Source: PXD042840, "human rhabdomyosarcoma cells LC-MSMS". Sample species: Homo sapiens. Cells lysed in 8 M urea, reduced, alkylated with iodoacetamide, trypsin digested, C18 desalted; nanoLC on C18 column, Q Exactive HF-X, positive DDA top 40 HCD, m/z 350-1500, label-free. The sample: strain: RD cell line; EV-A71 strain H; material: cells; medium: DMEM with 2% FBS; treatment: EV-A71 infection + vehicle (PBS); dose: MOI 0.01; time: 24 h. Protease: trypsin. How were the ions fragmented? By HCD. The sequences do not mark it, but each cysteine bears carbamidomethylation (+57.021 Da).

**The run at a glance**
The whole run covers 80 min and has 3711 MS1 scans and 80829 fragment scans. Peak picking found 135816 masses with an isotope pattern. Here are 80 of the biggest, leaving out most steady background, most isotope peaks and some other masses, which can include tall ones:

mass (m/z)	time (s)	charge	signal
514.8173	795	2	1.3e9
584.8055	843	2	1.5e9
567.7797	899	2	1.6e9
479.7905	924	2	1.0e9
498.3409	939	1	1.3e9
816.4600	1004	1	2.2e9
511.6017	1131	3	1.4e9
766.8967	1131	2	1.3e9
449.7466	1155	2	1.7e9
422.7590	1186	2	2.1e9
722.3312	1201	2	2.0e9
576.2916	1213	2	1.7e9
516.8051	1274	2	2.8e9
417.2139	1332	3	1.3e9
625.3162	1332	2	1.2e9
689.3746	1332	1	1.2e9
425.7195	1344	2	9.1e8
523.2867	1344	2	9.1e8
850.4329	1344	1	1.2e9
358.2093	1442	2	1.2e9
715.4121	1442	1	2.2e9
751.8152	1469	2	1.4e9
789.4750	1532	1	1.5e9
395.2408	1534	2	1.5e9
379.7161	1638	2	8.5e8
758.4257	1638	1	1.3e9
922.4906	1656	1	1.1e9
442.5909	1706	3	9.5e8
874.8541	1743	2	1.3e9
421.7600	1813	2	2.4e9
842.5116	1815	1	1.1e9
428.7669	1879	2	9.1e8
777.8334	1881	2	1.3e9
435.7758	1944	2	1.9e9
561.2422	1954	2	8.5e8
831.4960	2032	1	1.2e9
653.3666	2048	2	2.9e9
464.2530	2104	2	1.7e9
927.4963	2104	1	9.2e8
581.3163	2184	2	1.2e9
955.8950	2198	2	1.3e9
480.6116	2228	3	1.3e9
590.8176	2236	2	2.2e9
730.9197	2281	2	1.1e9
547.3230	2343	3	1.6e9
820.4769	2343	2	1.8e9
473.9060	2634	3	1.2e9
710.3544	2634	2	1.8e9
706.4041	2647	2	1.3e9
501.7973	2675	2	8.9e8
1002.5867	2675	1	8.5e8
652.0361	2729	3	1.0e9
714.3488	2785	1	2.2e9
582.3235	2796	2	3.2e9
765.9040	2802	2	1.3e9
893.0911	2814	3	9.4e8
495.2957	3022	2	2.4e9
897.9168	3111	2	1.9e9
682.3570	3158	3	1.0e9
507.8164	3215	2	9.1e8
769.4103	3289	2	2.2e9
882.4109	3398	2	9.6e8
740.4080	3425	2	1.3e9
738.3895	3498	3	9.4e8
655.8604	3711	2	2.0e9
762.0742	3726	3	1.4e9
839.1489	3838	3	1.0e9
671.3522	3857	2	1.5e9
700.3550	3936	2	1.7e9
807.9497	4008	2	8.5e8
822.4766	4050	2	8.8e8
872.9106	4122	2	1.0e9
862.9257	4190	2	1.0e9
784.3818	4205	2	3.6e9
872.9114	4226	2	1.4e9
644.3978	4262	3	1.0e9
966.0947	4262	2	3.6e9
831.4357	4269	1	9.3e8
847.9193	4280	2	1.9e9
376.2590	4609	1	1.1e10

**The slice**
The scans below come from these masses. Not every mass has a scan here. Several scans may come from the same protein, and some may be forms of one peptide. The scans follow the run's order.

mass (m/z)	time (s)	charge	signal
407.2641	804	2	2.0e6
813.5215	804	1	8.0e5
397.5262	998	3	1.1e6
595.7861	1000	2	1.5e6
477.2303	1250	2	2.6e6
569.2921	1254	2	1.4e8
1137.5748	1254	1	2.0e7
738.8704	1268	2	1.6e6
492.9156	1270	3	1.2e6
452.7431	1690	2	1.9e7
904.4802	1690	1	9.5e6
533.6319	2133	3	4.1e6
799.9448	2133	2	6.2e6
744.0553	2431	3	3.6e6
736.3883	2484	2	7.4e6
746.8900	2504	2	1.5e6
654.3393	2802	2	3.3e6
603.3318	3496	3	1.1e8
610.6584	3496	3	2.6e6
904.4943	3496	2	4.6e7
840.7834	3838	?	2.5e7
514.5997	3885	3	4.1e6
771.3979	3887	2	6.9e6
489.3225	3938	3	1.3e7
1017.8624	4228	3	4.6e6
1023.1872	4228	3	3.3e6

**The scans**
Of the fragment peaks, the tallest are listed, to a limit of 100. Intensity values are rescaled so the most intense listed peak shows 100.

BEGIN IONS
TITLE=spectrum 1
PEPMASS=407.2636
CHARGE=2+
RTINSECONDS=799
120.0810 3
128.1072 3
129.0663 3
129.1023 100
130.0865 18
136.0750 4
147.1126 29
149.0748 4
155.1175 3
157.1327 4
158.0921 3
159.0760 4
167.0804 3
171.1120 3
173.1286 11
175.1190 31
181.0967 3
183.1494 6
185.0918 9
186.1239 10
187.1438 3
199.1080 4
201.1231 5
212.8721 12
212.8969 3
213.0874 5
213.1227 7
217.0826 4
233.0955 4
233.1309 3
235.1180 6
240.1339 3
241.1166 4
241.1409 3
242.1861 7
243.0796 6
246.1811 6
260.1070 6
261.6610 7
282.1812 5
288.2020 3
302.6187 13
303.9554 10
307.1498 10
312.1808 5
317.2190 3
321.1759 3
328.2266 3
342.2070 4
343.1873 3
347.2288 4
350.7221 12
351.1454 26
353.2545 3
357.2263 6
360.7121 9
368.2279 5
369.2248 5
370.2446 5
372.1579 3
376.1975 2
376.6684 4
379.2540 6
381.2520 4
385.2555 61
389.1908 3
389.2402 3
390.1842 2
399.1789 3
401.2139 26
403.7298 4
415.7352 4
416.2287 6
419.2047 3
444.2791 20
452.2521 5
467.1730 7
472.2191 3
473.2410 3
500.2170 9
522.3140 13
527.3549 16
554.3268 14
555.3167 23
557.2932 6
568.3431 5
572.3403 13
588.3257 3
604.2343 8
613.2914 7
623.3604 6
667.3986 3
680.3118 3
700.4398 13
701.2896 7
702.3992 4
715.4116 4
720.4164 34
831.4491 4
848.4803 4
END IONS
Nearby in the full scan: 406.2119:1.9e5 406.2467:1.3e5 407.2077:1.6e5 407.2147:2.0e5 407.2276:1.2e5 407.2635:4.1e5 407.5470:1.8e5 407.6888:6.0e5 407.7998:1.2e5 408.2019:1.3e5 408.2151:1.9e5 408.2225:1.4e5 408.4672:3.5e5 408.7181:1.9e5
Best hit: IKQPTVK [secure, 99%]
Protein: Testican-2 (SPOCK2, Q92563)
Assignments:
  129.1023 y1-H2O
  147.1126 y1
  555.3167 y5-NH3
  444.2791 y4
  130.0865 y1-NH3
  554.3268 y5-H2O
  572.3403 y5
  700.4398 y6
  350.7221 y6^2
  242.1861 b2
  246.1811 y2
  568.3431 b5
  370.2446 b3
  347.2288 y3
  342.2070 y6-NH3^2

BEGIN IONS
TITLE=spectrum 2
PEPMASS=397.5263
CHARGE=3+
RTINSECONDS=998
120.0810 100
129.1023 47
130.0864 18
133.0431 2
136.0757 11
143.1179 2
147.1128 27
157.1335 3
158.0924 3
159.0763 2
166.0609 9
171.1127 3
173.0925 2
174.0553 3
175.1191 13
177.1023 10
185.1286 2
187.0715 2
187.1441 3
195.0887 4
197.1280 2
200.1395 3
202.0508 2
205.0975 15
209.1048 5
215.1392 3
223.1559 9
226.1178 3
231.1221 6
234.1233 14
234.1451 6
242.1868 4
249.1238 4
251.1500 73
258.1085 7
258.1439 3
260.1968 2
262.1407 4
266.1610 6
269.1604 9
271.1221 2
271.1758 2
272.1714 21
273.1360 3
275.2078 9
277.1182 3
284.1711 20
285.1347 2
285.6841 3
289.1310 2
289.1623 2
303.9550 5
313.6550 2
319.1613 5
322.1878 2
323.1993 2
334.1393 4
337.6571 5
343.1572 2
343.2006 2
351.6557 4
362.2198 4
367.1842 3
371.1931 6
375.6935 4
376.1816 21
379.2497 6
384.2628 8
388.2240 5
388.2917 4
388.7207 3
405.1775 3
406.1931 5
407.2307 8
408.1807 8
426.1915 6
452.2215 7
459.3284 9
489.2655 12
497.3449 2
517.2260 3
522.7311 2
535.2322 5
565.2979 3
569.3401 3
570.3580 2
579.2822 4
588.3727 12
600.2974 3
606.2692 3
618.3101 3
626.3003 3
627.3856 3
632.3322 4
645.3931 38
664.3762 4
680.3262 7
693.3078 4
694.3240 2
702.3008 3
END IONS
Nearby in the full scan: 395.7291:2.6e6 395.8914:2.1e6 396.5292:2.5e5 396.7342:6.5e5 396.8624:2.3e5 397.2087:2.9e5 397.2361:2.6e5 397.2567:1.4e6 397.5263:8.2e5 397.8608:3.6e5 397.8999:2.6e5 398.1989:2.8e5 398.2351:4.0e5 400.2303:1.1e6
Best hit: CKHFELGGDK [secure, 99%]
Protein: Large ribosomal subunit protein eL42 (RPL36A, P83881) (or a close relative)
Assignments:
  120.0810 imm F
  129.1023 y1-H2O
  147.1128 y1
  376.1816 y4
  130.0864 y1-NH3
  489.2655 y5
  408.1807 b3-H2O
  426.1915 b3
  319.1613 y3
  351.6557 b5^2
  262.1407 y2
  702.3008 b5
  600.2974 y6-H2O
  618.3101 y6
  522.7311 b9^2
  271.1221 b2-H2O
  133.0431 a1
  289.1310 b2
Probable co-eluting peptide: FGEALKK [z=2] - b2 205.0975, y2 275.2078, b3 334.1393, y3 388.2917, b4 405.1775, y4 459.3284, y5 588.3727, y6 645.3931

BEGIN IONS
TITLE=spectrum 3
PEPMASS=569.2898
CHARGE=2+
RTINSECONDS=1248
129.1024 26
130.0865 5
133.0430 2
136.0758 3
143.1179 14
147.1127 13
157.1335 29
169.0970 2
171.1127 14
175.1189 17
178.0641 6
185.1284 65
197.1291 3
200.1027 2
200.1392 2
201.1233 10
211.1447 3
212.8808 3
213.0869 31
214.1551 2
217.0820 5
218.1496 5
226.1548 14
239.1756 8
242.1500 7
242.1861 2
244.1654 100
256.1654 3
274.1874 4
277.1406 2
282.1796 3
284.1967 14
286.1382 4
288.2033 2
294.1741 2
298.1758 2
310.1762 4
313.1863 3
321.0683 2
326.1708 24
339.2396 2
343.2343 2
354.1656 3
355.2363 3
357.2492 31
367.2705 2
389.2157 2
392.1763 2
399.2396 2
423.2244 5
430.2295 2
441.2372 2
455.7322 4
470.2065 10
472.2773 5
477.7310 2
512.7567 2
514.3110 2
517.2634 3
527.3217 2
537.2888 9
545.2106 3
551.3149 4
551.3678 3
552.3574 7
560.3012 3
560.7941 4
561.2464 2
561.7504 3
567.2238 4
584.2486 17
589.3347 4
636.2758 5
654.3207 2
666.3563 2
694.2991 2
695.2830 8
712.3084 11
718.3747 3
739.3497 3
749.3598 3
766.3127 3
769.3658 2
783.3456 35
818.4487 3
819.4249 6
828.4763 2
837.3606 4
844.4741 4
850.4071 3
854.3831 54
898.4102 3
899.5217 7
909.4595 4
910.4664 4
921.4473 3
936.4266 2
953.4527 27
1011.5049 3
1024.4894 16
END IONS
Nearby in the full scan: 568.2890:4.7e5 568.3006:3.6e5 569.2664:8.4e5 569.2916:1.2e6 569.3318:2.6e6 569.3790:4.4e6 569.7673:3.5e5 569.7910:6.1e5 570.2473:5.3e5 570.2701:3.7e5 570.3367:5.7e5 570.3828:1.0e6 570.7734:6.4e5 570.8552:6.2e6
Best hit: IAVAAQNCYK [secure, 99%]
Protein: Triosephosphate isomerase (TPI1, P60174)
Assignments:
  185.1284 b2
  854.3831 y7
  783.3456 y6
  157.1335 a2
  953.4527 y8
  129.1024 y1-H2O
  584.2486 y4
  1024.4894 y9
  284.1967 b3
  147.1127 y1
  712.3084 y5
  470.2065 y3
  695.2830 y5-NH3
  242.1500 int. AVA
  130.0865 y1-NH3
  837.3606 y7-NH3
  310.1762 y2
  567.2238 y4-NH3
  136.0758 imm Y
  313.1863 int. AVAA
  355.2363 b4
  766.3127 y6-NH3
  133.0430 imm C(cam)
  392.1763 y6^2
  936.4266 y8-NH3

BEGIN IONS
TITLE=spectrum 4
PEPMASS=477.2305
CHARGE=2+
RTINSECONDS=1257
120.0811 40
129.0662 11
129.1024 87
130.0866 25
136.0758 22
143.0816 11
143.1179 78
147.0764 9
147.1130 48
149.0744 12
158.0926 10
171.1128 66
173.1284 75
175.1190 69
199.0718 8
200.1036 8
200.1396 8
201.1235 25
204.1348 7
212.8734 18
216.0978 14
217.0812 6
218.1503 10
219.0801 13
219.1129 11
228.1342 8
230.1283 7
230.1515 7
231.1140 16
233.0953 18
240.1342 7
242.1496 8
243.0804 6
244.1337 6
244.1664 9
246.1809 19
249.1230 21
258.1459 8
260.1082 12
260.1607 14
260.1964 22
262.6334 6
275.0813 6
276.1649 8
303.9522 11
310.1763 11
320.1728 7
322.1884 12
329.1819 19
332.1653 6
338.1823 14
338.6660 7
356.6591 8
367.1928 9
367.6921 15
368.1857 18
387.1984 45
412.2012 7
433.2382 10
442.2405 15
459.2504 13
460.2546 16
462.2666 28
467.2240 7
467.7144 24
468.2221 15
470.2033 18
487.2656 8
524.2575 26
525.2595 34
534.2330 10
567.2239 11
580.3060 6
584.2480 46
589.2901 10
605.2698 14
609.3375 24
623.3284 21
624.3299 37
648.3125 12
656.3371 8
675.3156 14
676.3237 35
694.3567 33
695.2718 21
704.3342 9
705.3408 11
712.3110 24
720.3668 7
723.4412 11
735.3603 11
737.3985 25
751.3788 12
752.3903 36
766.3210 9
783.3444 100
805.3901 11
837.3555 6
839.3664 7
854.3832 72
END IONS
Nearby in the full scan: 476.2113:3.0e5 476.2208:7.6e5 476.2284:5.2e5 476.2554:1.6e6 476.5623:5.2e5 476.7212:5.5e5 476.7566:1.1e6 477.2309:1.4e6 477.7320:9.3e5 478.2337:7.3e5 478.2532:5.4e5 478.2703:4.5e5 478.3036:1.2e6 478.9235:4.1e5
Compared with scan 3, the neutral mass is about 184.12 Da lighter. The peaks in common include scan 3's y1, y2, y3, y4, y5, y6 and y7. Moved by the same mass: scan 3's b4 to 171.1128 (b2 here).
Best hit: VAAQNCYK [secure, 99%]
Protein: Triosephosphate isomerase (TPI1, P60174)
Assignments:
  783.3444 y6
  129.1024 y1-H2O
  143.1179 a2
  854.3832 y7
  171.1128 b2
  147.1130 y1
  584.2480 y4
  130.0866 y1-NH3
  712.3110 y5
  136.0758 imm Y
  470.2033 y3
  468.2221 parent-H2O^2
  567.2239 y4-NH3
  310.1763 y2
  766.3210 y6-NH3
  242.1496 b3
  356.6591 y5^2
  467.2240 b5-NH3
  837.3555 y7-NH3

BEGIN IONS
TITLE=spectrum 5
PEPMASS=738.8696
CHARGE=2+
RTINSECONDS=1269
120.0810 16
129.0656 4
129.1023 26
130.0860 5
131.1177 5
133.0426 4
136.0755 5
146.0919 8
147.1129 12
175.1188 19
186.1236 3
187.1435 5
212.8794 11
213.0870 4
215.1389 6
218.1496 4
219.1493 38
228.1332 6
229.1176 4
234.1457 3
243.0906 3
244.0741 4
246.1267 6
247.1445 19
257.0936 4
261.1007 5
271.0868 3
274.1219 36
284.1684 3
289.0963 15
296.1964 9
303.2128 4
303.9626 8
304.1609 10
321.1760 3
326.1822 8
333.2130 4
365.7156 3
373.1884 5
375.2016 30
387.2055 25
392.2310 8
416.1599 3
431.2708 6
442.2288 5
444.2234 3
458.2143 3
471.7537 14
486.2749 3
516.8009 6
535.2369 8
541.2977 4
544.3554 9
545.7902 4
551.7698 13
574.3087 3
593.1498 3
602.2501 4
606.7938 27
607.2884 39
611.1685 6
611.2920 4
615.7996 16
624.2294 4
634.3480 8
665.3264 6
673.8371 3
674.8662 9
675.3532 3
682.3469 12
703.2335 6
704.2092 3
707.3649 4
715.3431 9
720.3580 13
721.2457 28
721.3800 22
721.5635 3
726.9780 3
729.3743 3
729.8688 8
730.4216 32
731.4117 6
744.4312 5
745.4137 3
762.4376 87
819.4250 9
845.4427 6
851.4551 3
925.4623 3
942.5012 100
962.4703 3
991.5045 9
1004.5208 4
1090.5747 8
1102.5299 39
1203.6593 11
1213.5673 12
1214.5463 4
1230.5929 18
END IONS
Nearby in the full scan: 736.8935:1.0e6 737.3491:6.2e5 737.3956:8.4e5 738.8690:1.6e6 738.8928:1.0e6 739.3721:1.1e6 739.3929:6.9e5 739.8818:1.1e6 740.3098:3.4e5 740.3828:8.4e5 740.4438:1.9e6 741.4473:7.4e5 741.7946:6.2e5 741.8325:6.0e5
Best hit: FVQCPDGELQKR [secure, 99%]
Protein: RuvB-like 2 (RUVBL2, Q9Y230)
Assignments:
  942.5012 y8
  1102.5299 y9
  607.2884 y10-NH3^2
  219.1493 a2
  730.4216 y6
  375.2016 b3
  606.7938 y10-H2O^2
  247.1445 b2
  175.1188 y1
  1230.5929 y10
  120.0810 imm F
  615.7996 y10^2
  289.0963 int. QC
  471.7537 y8^2
  551.7698 y9^2
  1213.5673 y10-NH3
  544.3554 y4
  535.2369 b4
  729.8688 parent-H2O^2
  228.1332 int. VQ
  665.3264 y11^2
  431.2708 y3
  845.4427 y7
  261.1007 int. QC-CO
  133.0426 imm C(cam)
  303.2128 y2
  213.0870 int. PD
  925.4623 y8-NH3
  365.7156 y6^2
Probable co-eluting peptide: ICLVNDPRPQHK [z=2] - y1 147.1129, b2 274.1219, b3 387.2055, b4 486.2749, b6 715.3431, y6 762.4376, y8 991.5045, y9 1090.5747, y10 1203.6593

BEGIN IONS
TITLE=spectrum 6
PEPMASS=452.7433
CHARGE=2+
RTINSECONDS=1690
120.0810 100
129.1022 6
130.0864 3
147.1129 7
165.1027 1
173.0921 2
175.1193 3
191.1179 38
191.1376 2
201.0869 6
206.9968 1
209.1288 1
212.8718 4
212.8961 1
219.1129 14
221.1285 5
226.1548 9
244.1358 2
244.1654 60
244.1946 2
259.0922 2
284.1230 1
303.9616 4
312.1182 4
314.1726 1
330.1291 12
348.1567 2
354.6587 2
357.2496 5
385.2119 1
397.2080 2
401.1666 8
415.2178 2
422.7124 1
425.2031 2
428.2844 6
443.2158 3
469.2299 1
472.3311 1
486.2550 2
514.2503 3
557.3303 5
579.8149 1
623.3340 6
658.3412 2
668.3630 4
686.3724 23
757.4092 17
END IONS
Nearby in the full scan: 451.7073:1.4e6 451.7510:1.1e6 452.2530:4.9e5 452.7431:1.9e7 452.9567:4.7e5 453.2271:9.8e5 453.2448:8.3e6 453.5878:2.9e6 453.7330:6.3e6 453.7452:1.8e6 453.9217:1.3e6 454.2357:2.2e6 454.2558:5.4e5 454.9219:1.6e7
Best hit: AFEEAIPK [secure, 98%]
Protein: Aspartyl aminopeptidase (DNPEP, Q9ULA0)
Assignments:
  120.0810 imm F
  244.1654 y2
  191.1179 a2
  686.3724 y6
  219.1129 b2
  330.1291 int. EEA
  226.1548 y2-H2O
  147.1129 y1
  129.1022 y1-H2O
  428.2844 y4
  201.0869 int. EA
  557.3303 y5
  357.2496 y3
  312.1182 int. EEA-H2O
  668.3630 y6-H2O
  130.0864 y1-NH3
  443.2158 int. EEAI
  259.0922 int. EE
  173.0921 int. EA-CO
  348.1567 b3
  314.1726 int. EAI

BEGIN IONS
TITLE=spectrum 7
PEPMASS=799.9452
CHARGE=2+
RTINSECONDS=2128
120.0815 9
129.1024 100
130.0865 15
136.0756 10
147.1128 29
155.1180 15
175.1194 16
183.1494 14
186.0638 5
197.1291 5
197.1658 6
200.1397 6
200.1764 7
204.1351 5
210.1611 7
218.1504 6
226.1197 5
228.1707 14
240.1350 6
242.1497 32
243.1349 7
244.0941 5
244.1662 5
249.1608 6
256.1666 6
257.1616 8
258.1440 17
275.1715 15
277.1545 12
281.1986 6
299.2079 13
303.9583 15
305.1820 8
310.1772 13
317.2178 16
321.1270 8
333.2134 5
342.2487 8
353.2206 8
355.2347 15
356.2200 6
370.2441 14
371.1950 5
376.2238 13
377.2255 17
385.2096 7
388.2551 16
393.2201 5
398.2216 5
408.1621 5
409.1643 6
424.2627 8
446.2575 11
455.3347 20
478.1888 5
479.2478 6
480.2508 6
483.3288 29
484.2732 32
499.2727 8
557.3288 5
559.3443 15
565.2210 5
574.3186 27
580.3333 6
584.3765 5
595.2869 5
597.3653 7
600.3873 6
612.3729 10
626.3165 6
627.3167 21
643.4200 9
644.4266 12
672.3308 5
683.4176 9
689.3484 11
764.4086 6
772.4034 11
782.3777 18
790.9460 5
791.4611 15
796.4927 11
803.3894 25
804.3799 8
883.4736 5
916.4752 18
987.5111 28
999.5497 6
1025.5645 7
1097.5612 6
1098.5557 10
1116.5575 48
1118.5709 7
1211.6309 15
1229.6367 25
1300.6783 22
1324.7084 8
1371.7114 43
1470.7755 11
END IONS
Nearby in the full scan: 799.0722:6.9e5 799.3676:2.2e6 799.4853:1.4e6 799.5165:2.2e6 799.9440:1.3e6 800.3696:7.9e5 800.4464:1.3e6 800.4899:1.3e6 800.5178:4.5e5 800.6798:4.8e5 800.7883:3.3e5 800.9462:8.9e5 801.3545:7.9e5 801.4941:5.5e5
Best hit: KVAAIEALNDGELQK [secure, 99%]
Protein: Hsc70-interacting protein (ST13, P50502) (or a close relative)
Assignments:
  129.1024 y1-H2O
  1116.5575 y10
  1371.7114 y13
  242.1497 int. LQ
  147.1128 y1
  483.3288 b5
  987.5111 y9
  574.3186 y5
  803.3894 y7
  1229.6367 y11
  1300.6783 y12
  455.3347 a5
  916.4752 y8
  258.1440 y2-NH3
  388.2551 y3
  1211.6309 b12
  130.0865 y1-NH3
  275.1715 y2
  355.2347 int. VAAI
  370.2441 b4
  228.1707 b2
  299.2079 b3
  689.3484 y6
  796.4927 b8
  1470.7755 y14
  612.3729 b6
  257.1616 y2-H2O
  1324.7084 b13
  353.2206 b4-NH3
  342.2487 a4
  210.1611 b2-H2O
  1025.5645 b10
  200.1764 a2
  243.1349 int. IE
  385.2096 int. AAIE
  256.1666 int. AAI
  281.1986 b3-H2O
  371.1950 int. ELQ
  584.3765 a6

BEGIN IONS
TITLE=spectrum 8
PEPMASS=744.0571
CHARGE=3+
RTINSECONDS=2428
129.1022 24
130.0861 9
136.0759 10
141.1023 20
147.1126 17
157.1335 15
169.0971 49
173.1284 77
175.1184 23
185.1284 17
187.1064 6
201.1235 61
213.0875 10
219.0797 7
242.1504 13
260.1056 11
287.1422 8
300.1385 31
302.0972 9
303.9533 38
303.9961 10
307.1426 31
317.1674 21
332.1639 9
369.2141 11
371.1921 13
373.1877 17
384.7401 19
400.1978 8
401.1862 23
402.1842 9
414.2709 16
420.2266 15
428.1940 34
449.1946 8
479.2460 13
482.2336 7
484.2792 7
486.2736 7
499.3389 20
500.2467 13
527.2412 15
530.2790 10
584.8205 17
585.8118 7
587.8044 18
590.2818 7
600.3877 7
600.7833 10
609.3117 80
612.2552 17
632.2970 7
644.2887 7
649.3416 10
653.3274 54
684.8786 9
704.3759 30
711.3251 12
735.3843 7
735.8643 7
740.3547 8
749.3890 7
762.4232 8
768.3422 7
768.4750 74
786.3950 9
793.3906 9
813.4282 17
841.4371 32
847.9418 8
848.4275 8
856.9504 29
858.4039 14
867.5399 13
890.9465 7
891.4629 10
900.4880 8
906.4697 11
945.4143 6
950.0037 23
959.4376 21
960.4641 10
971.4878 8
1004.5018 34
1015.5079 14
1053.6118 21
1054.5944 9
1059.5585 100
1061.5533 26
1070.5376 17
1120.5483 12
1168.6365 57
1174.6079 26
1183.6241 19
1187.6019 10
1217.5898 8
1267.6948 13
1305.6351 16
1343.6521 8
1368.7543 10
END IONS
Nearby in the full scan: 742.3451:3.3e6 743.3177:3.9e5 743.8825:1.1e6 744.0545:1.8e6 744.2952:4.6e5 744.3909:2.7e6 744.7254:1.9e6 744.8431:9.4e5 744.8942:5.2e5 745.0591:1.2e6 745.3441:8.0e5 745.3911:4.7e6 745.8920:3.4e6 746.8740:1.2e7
Best hit: SLMSVSGAETVN[Deamidated]GEVPATPVKR [secure, 98%]
Protein: RELT-like protein 1 (RELL1, Q8IUW5)
Assignments:
  173.1284 a2
  768.4750 y7
  201.1235 b2
  1168.6365 y11
  856.9504 y17^2
  401.1862 b4-H2O
  175.1184 y1
  950.0037 y19^2
  1053.6118 y10
  499.3389 y4
  384.7401 y7^2
  584.8205 y11^2
  813.4282 y16^2
  1015.5079 y20^2
  1267.6948 y12
  500.2467 b5-H2O
  867.5399 y8
  369.2141 int. VPAT
  906.4697 y18^2
  1368.7543 y13
  332.1639 b3
  684.8786 y13^2
  302.0972 int. N[Deamidated]GE
  848.4275 y17-NH3^2
  847.9418 y17-H2O^2
  749.3890 y14^2
  600.3877 y5

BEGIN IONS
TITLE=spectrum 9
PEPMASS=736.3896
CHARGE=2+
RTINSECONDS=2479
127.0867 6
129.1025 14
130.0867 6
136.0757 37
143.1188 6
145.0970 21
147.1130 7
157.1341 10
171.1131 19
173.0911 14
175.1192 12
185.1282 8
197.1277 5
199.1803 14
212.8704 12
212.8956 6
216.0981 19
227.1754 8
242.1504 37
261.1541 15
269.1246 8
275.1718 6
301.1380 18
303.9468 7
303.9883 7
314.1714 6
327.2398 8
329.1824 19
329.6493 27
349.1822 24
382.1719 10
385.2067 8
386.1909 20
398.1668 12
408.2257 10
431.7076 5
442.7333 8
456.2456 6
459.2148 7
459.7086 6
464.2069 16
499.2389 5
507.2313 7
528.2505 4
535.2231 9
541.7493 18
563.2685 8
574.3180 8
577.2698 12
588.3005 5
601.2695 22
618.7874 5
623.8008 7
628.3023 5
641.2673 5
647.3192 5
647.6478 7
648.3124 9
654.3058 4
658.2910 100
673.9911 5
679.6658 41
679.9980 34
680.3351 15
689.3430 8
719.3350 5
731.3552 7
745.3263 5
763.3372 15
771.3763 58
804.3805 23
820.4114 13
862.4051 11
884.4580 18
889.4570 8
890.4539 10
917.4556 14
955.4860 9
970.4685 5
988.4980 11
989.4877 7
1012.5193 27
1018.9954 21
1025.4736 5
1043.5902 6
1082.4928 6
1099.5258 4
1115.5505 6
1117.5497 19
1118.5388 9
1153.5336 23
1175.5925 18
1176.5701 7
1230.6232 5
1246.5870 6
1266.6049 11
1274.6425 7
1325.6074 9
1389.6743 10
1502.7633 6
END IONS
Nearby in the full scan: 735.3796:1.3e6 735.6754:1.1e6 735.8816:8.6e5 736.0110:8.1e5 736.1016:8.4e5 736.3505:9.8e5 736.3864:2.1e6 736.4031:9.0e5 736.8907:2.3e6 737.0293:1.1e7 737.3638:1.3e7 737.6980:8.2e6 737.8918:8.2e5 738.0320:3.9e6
Against scan 7, the neutral mass is about 127.11 Da lighter. Recurring here: that scan's y1, y2, y5 and y6.
Best hit: VAAIEALN[Deamidated]DGELQK [probable, 90%]
Protein: Hsc70-interacting protein (ST13, P50502) (or a close relative)
Assignments:
  242.1504 b3
  804.3805 y7
  171.1131 b2
  1117.5497 y10
  129.1025 y1-H2O
  917.4556 y8
  988.4980 y9
  955.4860 b10
  689.3430 y6
  574.3180 y5
  147.1130 y1
  143.1188 a2
  130.0867 y1-NH3
  275.1718 y2
  970.4685 y9-H2O
  1230.6232 y11
  1099.5258 y10-H2O

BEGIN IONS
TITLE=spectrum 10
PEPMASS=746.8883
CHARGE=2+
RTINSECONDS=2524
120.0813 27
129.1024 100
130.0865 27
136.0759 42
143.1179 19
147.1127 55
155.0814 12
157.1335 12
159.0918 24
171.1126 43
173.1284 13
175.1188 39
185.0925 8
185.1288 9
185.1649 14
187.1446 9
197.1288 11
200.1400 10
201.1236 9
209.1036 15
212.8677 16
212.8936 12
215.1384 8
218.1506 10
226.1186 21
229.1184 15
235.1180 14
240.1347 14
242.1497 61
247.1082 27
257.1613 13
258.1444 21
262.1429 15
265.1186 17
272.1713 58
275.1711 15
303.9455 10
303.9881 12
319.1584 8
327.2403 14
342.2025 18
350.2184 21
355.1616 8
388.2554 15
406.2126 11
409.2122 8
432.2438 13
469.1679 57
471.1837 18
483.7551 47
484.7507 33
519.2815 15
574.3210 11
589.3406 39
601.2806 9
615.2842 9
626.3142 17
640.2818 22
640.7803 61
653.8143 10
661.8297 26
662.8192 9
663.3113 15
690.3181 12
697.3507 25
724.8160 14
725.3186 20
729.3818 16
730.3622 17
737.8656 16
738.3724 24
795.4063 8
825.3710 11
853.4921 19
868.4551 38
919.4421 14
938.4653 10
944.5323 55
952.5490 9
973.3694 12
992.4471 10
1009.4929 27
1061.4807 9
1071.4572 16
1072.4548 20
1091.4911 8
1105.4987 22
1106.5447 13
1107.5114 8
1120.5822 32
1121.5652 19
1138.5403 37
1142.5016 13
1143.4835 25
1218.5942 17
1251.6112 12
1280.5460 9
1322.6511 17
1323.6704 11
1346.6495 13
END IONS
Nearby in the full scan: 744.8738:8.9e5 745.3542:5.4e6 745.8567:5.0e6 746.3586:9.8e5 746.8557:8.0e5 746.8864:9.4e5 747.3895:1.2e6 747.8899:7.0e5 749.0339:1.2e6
Compared with scan 9, the neutral mass is about 21.00 Da heavier. Recurring here: that scan's b2, b3, y1, y2 and y5. Moved by the same mass: that scan's y7 to 825.3710, y8 to 938.4653, y9 to 1009.4929, y10 to 1138.5403, y11 to 1251.6112.
Best hit: VAAIEALNDGELQK with a sodium ion in place of a proton (+21.982 Da); the site is not settled [probable, 90%]
Protein: Hsc70-interacting protein (ST13, P50502) (or a close relative)
Assignments:
  129.1024 y1-H2O
  242.1497 b3
  147.1127 y1
  171.1126 b2
  1138.5403 y10
  1009.4929 y9
  130.0865 y1-NH3
  661.8297 y12^2
  697.3507 y13^2
  738.3724 parent-NH3^2
  1105.4987 b11
  258.1444 y2-NH3
  143.1179 a2
  1218.5942 b12
  1322.6511 y12
  626.3142 y11^2
  388.2554 y3
  275.1711 y2
  919.4421 b9
  1346.6495 b13
  257.1613 y2-H2O
  1251.6112 y11
  825.3710 y7
  574.3210 y5
  938.4653 y8

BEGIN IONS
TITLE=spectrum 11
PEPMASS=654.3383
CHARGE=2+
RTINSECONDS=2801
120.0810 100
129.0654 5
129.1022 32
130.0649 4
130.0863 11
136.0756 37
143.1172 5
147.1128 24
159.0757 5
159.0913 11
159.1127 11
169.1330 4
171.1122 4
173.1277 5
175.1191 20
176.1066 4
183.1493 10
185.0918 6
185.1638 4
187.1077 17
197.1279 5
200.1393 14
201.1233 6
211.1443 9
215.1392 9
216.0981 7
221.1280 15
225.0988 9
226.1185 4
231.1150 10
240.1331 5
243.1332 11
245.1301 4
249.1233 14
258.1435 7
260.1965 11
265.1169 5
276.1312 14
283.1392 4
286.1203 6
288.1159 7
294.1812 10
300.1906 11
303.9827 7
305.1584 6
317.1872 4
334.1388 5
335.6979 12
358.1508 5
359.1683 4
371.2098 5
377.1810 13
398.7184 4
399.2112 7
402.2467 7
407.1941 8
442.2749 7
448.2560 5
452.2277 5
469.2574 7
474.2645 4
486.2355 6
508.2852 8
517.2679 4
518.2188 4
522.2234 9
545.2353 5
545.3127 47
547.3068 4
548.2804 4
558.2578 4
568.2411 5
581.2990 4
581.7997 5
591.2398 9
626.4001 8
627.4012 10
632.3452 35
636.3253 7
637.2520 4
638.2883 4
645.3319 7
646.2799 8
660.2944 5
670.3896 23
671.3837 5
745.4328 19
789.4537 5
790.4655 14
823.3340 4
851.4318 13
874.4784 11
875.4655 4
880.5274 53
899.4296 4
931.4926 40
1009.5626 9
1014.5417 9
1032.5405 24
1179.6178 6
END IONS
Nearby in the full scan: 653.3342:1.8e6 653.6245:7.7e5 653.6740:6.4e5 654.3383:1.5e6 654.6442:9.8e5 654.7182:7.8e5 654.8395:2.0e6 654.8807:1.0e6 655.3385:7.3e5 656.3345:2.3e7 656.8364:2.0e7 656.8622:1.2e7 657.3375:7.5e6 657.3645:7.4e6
Best hit: GAFTGEISPGMIK [secure, 99%]
Protein: Triosephosphate isomerase (TPI1, P60174)
Assignments:
  120.0810 imm F
  545.3127 y5
  931.4926 y9
  632.3452 y6
  129.1022 y1-H2O
  1032.5405 y10
  147.1128 y1
  745.4328 y7
  276.1312 b3
  377.1810 b4
  130.0863 y1-NH3
  874.4784 y8
  260.1965 y2
  1014.5417 y10-H2O
  645.3319 parent-H2O^2
  1179.6178 y11
  286.1203 int. PGM
  129.0654 b2
  581.7997 y11-NH3^2
  448.2560 y4
  545.2353 b6-H2O
  581.2990 y11-H2O^2
  899.4296 b10-H2O
  359.1683 b4-H2O

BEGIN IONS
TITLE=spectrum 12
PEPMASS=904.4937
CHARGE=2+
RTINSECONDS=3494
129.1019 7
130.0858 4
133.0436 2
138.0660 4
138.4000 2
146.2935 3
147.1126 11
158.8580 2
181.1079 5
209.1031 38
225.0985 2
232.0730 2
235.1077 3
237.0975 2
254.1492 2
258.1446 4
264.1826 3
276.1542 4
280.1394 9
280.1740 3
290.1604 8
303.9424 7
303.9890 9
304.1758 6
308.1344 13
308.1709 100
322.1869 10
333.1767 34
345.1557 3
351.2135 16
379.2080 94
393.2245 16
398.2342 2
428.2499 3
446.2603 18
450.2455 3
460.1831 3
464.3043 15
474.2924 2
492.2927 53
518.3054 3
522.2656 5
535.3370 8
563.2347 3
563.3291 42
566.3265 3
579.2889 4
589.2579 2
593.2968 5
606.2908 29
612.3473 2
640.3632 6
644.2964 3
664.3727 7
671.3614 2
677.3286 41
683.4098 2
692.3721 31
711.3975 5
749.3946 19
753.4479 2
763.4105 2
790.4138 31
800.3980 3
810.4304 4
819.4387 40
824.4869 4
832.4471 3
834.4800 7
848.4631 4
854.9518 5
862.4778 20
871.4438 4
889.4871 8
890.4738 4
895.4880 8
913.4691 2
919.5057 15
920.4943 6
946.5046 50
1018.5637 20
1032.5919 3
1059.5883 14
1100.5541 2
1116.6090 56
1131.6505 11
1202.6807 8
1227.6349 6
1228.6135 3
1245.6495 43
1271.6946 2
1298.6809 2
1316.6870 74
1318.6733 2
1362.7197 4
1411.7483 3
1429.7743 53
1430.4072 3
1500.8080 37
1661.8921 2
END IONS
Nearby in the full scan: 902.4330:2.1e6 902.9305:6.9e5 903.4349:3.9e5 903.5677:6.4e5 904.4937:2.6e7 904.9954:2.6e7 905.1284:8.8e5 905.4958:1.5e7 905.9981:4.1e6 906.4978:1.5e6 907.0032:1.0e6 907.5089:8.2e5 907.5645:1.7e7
Best hit: VAHALAEGLGVIACIGEK [secure, 99%]
Protein: Triosephosphate isomerase (TPI1, P60174)
Assignments:
  308.1709 b3
  379.2080 b4
  1316.6870 y13
  1116.6090 y11
  1429.7743 y14
  492.2927 b5
  946.5046 y9
  1245.6495 y12
  563.3291 b6
  677.3286 y6
  819.4387 y16^2
  209.1031 int. AH
  1500.8080 y15
  333.1767 y3
  692.3721 b7
  790.4138 y7
  606.2908 y5
  862.4778 b9
  1018.5637 b11
  749.3946 b8
  446.2603 y4
  351.2135 a4
  393.2245 int. AHAL
  919.5057 b10
  1059.5883 y10
  147.1126 y1
  1131.6505 b12
  322.1869 int. HAL
  280.1394 int. AHA
  889.4871 y8
  290.1604 b3-H2O
  535.3370 a6
  1202.6807 b13
  895.4880 parent-H2O^2
  129.1019 y1-H2O
  834.4800 a9
  664.3727 a7
  1227.6349 y12-H2O
  181.1079 int. AH-CO
  854.9518 y17^2
  1362.7197 b14
  258.1446 y2-H2O
  130.0858 y1-NH3
  276.1542 y2
  810.4304 y16-H2O^2
  1411.7483 y14-H2O
  280.1740 a3
  566.3265 b12^2
  428.2499 y4-H2O
  460.1831 int. CIGE
  1228.6135 y12-NH3
  133.0436 imm C(cam)
  232.0730 int. AC
  1298.6809 y13-H2O

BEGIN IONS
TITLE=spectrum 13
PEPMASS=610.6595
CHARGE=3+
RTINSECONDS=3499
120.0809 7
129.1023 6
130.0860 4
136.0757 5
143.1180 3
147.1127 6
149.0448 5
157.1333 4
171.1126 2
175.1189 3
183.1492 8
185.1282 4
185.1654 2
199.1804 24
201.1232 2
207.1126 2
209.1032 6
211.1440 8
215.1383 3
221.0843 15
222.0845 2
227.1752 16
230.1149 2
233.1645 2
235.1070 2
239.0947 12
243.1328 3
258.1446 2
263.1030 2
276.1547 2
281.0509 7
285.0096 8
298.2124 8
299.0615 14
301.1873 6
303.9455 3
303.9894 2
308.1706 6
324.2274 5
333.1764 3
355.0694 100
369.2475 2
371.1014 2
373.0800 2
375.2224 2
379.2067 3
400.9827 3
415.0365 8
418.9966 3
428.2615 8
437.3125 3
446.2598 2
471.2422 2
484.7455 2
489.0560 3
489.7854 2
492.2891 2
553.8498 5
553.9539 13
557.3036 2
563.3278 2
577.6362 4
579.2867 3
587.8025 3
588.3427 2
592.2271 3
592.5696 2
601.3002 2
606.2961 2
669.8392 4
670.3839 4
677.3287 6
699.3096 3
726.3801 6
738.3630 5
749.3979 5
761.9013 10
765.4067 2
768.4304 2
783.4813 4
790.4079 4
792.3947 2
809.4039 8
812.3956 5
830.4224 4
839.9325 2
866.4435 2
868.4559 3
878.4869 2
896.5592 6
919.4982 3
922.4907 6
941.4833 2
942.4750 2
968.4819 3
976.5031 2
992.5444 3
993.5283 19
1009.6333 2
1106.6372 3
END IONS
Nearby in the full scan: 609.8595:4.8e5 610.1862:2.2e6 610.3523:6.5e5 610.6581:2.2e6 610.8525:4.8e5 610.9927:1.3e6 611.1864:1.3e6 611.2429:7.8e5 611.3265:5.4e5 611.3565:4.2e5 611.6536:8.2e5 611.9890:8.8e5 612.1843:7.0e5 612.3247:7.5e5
Best hit: no confident match

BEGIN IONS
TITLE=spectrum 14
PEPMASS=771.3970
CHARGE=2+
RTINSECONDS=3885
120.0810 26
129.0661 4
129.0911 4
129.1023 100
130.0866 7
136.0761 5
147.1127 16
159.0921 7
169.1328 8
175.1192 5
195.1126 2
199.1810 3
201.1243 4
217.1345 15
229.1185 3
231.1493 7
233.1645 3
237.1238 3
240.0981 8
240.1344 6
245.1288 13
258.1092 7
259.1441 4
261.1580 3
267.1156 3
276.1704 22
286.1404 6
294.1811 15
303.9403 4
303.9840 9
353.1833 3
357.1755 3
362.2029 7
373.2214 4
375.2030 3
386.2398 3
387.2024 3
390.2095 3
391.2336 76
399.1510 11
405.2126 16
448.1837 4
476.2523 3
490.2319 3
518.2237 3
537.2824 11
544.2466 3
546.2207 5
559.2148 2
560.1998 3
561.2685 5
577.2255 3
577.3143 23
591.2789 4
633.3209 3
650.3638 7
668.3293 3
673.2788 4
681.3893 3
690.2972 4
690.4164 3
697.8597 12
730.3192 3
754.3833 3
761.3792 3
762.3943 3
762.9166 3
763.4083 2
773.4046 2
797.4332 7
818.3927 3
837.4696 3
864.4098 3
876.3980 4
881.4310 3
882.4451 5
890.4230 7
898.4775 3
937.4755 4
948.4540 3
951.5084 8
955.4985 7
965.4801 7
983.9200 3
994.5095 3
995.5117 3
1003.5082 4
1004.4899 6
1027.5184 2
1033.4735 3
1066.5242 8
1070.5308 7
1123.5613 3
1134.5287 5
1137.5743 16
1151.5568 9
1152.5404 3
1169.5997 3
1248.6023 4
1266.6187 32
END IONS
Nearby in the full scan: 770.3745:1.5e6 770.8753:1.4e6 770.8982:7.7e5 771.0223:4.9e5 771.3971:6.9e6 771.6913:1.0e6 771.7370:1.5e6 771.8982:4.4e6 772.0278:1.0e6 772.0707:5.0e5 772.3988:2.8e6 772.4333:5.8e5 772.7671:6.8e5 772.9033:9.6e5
Best hit: FKEAN[Deamidated]NFLWPFK [secure, 99%]
Protein: Large ribosomal subunit protein uL30 (RPL7, P18124)
Assignments:
  129.1023 y1-H2O
  391.2336 y3
  1266.6187 y10
  120.0810 imm F
  577.3143 y4
  276.1704 b2
  405.2126 b3
  147.1127 y1
  1137.5743 y9
  294.1811 y2
  217.1345 int. PF-CO
  245.1288 int. PF
  697.8597 y11^2
  1151.5568 b9
  951.5084 y7
  1066.5242 y8
  965.4801 b8
  130.0866 y1-NH3
  159.0921 imm W
  1134.5287 b9-NH3
  591.2789 b5
  1248.6023 b10
  259.1441 b2-NH3
  373.2214 y3-H2O
  937.4755 a8
  448.1837 int. AN[Deamidated]NF
  762.3943 parent-H2O^2
  490.2319 int. N[Deamidated]NFL
  476.2523 b4
  233.1645 int. FL-CO
  837.4696 y6
  261.1580 int. FL
  948.4540 b8-NH3
  387.2024 b3-H2O
  375.2030 int. NFL
  1123.5613 a9

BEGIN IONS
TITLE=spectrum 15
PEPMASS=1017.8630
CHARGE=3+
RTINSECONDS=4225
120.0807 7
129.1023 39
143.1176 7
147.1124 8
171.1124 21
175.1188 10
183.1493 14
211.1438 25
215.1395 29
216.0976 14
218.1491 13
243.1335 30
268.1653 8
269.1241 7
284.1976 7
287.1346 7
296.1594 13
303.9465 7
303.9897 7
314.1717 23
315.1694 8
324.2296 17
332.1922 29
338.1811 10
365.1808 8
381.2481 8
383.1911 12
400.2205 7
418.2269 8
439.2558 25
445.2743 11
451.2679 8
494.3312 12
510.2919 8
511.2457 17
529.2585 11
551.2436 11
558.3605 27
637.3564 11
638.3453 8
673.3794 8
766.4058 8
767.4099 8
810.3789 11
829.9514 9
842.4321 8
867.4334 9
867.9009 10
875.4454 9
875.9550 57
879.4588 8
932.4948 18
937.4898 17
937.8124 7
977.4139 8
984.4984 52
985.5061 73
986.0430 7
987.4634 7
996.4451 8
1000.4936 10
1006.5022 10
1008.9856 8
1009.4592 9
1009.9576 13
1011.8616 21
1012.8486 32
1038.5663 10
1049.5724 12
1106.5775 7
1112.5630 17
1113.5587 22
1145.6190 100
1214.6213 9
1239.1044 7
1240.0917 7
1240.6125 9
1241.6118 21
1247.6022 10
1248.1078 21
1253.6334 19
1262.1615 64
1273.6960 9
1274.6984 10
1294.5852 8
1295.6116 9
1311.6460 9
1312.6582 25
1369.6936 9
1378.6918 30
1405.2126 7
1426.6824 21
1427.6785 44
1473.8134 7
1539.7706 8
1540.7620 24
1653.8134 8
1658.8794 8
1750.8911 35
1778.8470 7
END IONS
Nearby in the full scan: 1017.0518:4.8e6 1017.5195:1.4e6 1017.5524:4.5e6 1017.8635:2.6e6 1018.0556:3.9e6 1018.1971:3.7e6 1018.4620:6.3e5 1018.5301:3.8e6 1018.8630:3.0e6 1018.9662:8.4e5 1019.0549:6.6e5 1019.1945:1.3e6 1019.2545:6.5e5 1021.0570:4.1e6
Best hit: ELASQPDVDGFLVGGASLKPEFVDIINAK plus a sodium ion in place of a proton (+21.982 Da), site not determined [probable, 90%]
Protein: Triosephosphate isomerase (TPI1, P60174)
Assignments:
  1145.6190 y10
  1262.1615 y24^2
  129.1023 y1-H2O
  243.1335 b2
  215.1395 a2
  332.1922 y3
  558.3605 y5
  314.1717 b3
  1248.1078 b24^2+i
  1011.8616 parent-H2O^3
  1253.6334 y24-NH3^2
  511.2457 b5-H2O
  216.0976 int. GAS
  296.1594 b3-H2O
  218.1491 y2
  383.1911 b4-H2O
  637.3564 y11^2
  529.2585 b5
  445.2743 y4
  1247.6022 b24^2
  1274.6984 y11+i
  1273.6960 y11
  1369.6936 y26^2
  1295.6116 b25-NH3^2
  829.9514 y16^2
  147.1124 y1
  673.3794 y6
  1294.5852 b12
  1658.8794 y16
  315.1694 y3-NH3
  977.4139 b9
  1405.2126 y27^2
  120.0807 imm F
  1239.1044 b24-NH3^2
  1778.8470 b18
  1106.5775 y21^2
  269.1241 int. ASQ-H2O
  287.1346 int. ASQ
  1473.8134 y13

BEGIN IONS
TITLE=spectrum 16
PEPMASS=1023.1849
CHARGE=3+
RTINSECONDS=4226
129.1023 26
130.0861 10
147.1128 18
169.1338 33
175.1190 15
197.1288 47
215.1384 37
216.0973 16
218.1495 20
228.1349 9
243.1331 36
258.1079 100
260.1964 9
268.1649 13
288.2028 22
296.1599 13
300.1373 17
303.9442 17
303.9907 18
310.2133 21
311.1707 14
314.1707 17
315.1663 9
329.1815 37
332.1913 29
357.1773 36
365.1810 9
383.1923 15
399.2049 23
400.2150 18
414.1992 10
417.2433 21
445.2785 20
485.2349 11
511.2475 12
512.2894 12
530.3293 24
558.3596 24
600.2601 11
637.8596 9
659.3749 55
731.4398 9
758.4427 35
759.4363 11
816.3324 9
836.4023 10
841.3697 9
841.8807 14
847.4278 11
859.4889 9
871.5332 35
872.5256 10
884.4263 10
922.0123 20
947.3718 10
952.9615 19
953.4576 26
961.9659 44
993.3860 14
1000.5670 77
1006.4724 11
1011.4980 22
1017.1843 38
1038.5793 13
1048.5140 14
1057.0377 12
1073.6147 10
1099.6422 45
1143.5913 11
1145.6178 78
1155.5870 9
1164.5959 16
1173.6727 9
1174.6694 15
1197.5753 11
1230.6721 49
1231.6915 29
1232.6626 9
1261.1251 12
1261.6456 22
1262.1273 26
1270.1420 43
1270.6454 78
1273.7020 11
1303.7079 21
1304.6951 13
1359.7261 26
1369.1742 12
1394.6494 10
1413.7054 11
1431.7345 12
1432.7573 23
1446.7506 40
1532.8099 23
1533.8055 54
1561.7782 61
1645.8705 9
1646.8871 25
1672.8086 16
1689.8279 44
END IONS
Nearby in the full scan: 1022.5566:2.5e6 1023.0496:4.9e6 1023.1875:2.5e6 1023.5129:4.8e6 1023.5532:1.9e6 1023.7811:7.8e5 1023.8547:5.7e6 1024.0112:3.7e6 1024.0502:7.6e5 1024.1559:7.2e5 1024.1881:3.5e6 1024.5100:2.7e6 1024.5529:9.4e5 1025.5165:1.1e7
Best hit: ELASQPDVDGFLVGGASLKPEFVDIINAK, carrying a calcium ion in place of two protons (+37.947 Da) at an undetermined site [uncertain, 40%] or something unlisted [uncertain, 60%]
Protein: Triosephosphate isomerase (TPI1, P60174), if the peptide is right
Assignments:
  1145.6178 y10
  1270.6454 y24^2+i
  1000.5670 y19-H2O^2
  961.9659 b19^2
  1270.1420 y24^2
  1017.1843 parent-H2O^3
  329.1815 int. GASL
  215.1384 a2
  243.1331 b2
  332.1913 y3
  953.4576 b19-NH3^2
  129.1023 y1-H2O
  558.3596 y5
  218.1495 y2
  445.2785 y4
  952.9615 b19-H2O^2
  147.1128 y1
  314.1707 b3
  216.0973 int. GAS
  383.1923 b4-H2O
  993.3860 b9
  296.1599 b3-H2O
  1369.1742 y26-NH3^2
  1261.1251 y24-H2O^2
  511.2475 b5-H2O
  1273.7020 y11
  130.0861 y1-NH3
  315.1663 y3-NH3
  1155.5870 y22-NH3^2

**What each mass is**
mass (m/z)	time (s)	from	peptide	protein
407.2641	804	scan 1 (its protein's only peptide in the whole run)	IKQPTVK	SPOCK2 (rests on one peptide)
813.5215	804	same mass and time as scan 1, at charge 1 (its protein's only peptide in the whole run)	IKQPTVK	SPOCK2 (rests on one peptide)
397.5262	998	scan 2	CKHFELGGDK	RPL36A (or a close relative)
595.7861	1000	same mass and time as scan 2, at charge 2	CKHFELGGDK	RPL36A (or a close relative)
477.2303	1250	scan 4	VAAQNCYK	TPI1
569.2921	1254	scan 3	IAVAAQNCYK	TPI1
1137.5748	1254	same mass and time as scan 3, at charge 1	IAVAAQNCYK	TPI1
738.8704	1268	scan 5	FVQCPDGELQKR	RUVBL2
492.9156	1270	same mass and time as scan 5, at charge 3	FVQCPDGELQKR	RUVBL2
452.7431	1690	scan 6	AFEEAIPK	DNPEP
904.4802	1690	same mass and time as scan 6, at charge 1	AFEEAIPK	DNPEP
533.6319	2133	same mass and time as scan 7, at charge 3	KVAAIEALNDGELQK	ST13 (or a close relative)
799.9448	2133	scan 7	KVAAIEALNDGELQK	ST13 (or a close relative)
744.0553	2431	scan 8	SLMSVSGAETVN[Deamidated]GEVPATPVKR	RELL1
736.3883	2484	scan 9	VAAIEALN[Deamidated]DGELQK	ST13 (or a close relative)
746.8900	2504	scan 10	VAAIEALNDGELQK + a sodium ion in place of a proton (+21.982 Da) (site open)	ST13 (or a close relative)
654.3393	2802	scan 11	GAFTGEISPGMIK	TPI1
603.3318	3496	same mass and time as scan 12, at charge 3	VAHALAEGLGVIACIGEK	TPI1
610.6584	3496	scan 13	unknown	-
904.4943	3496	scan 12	VAHALAEGLGVIACIGEK	TPI1
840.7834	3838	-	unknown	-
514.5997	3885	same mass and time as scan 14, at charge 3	FKEAN[Deamidated]NFLWPFK	RPL7
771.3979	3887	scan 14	FKEAN[Deamidated]NFLWPFK	RPL7
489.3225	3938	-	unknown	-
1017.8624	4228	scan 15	ELASQPDVDGFLVGGASLKPEFVDIINAK, carrying a sodium ion in place of a proton (+21.982 Da) at an undetermined site	TPI1
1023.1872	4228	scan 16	ELASQPDVDGFLVGGASLKPEFVDIINAK + a calcium ion in place of two protons (+37.947 Da) (site open) (only a guess)	TPI1, if the peptide is right

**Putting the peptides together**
- Scans 3, 4, 11, 12 and 15: 5 peptides of Triosephosphate isomerase (TPI1, P60174). These scans cover residues 60-69, 73-85, 114-131 and 220-248 of its 249 residues. Scan 16 may belong here too.
- Scans 7, 9 and 10: 2 peptides of Hsc70-interacting protein (ST13, P50502). These scans cover residues 118-132 of its 369 residues. Each could also come from a close relative.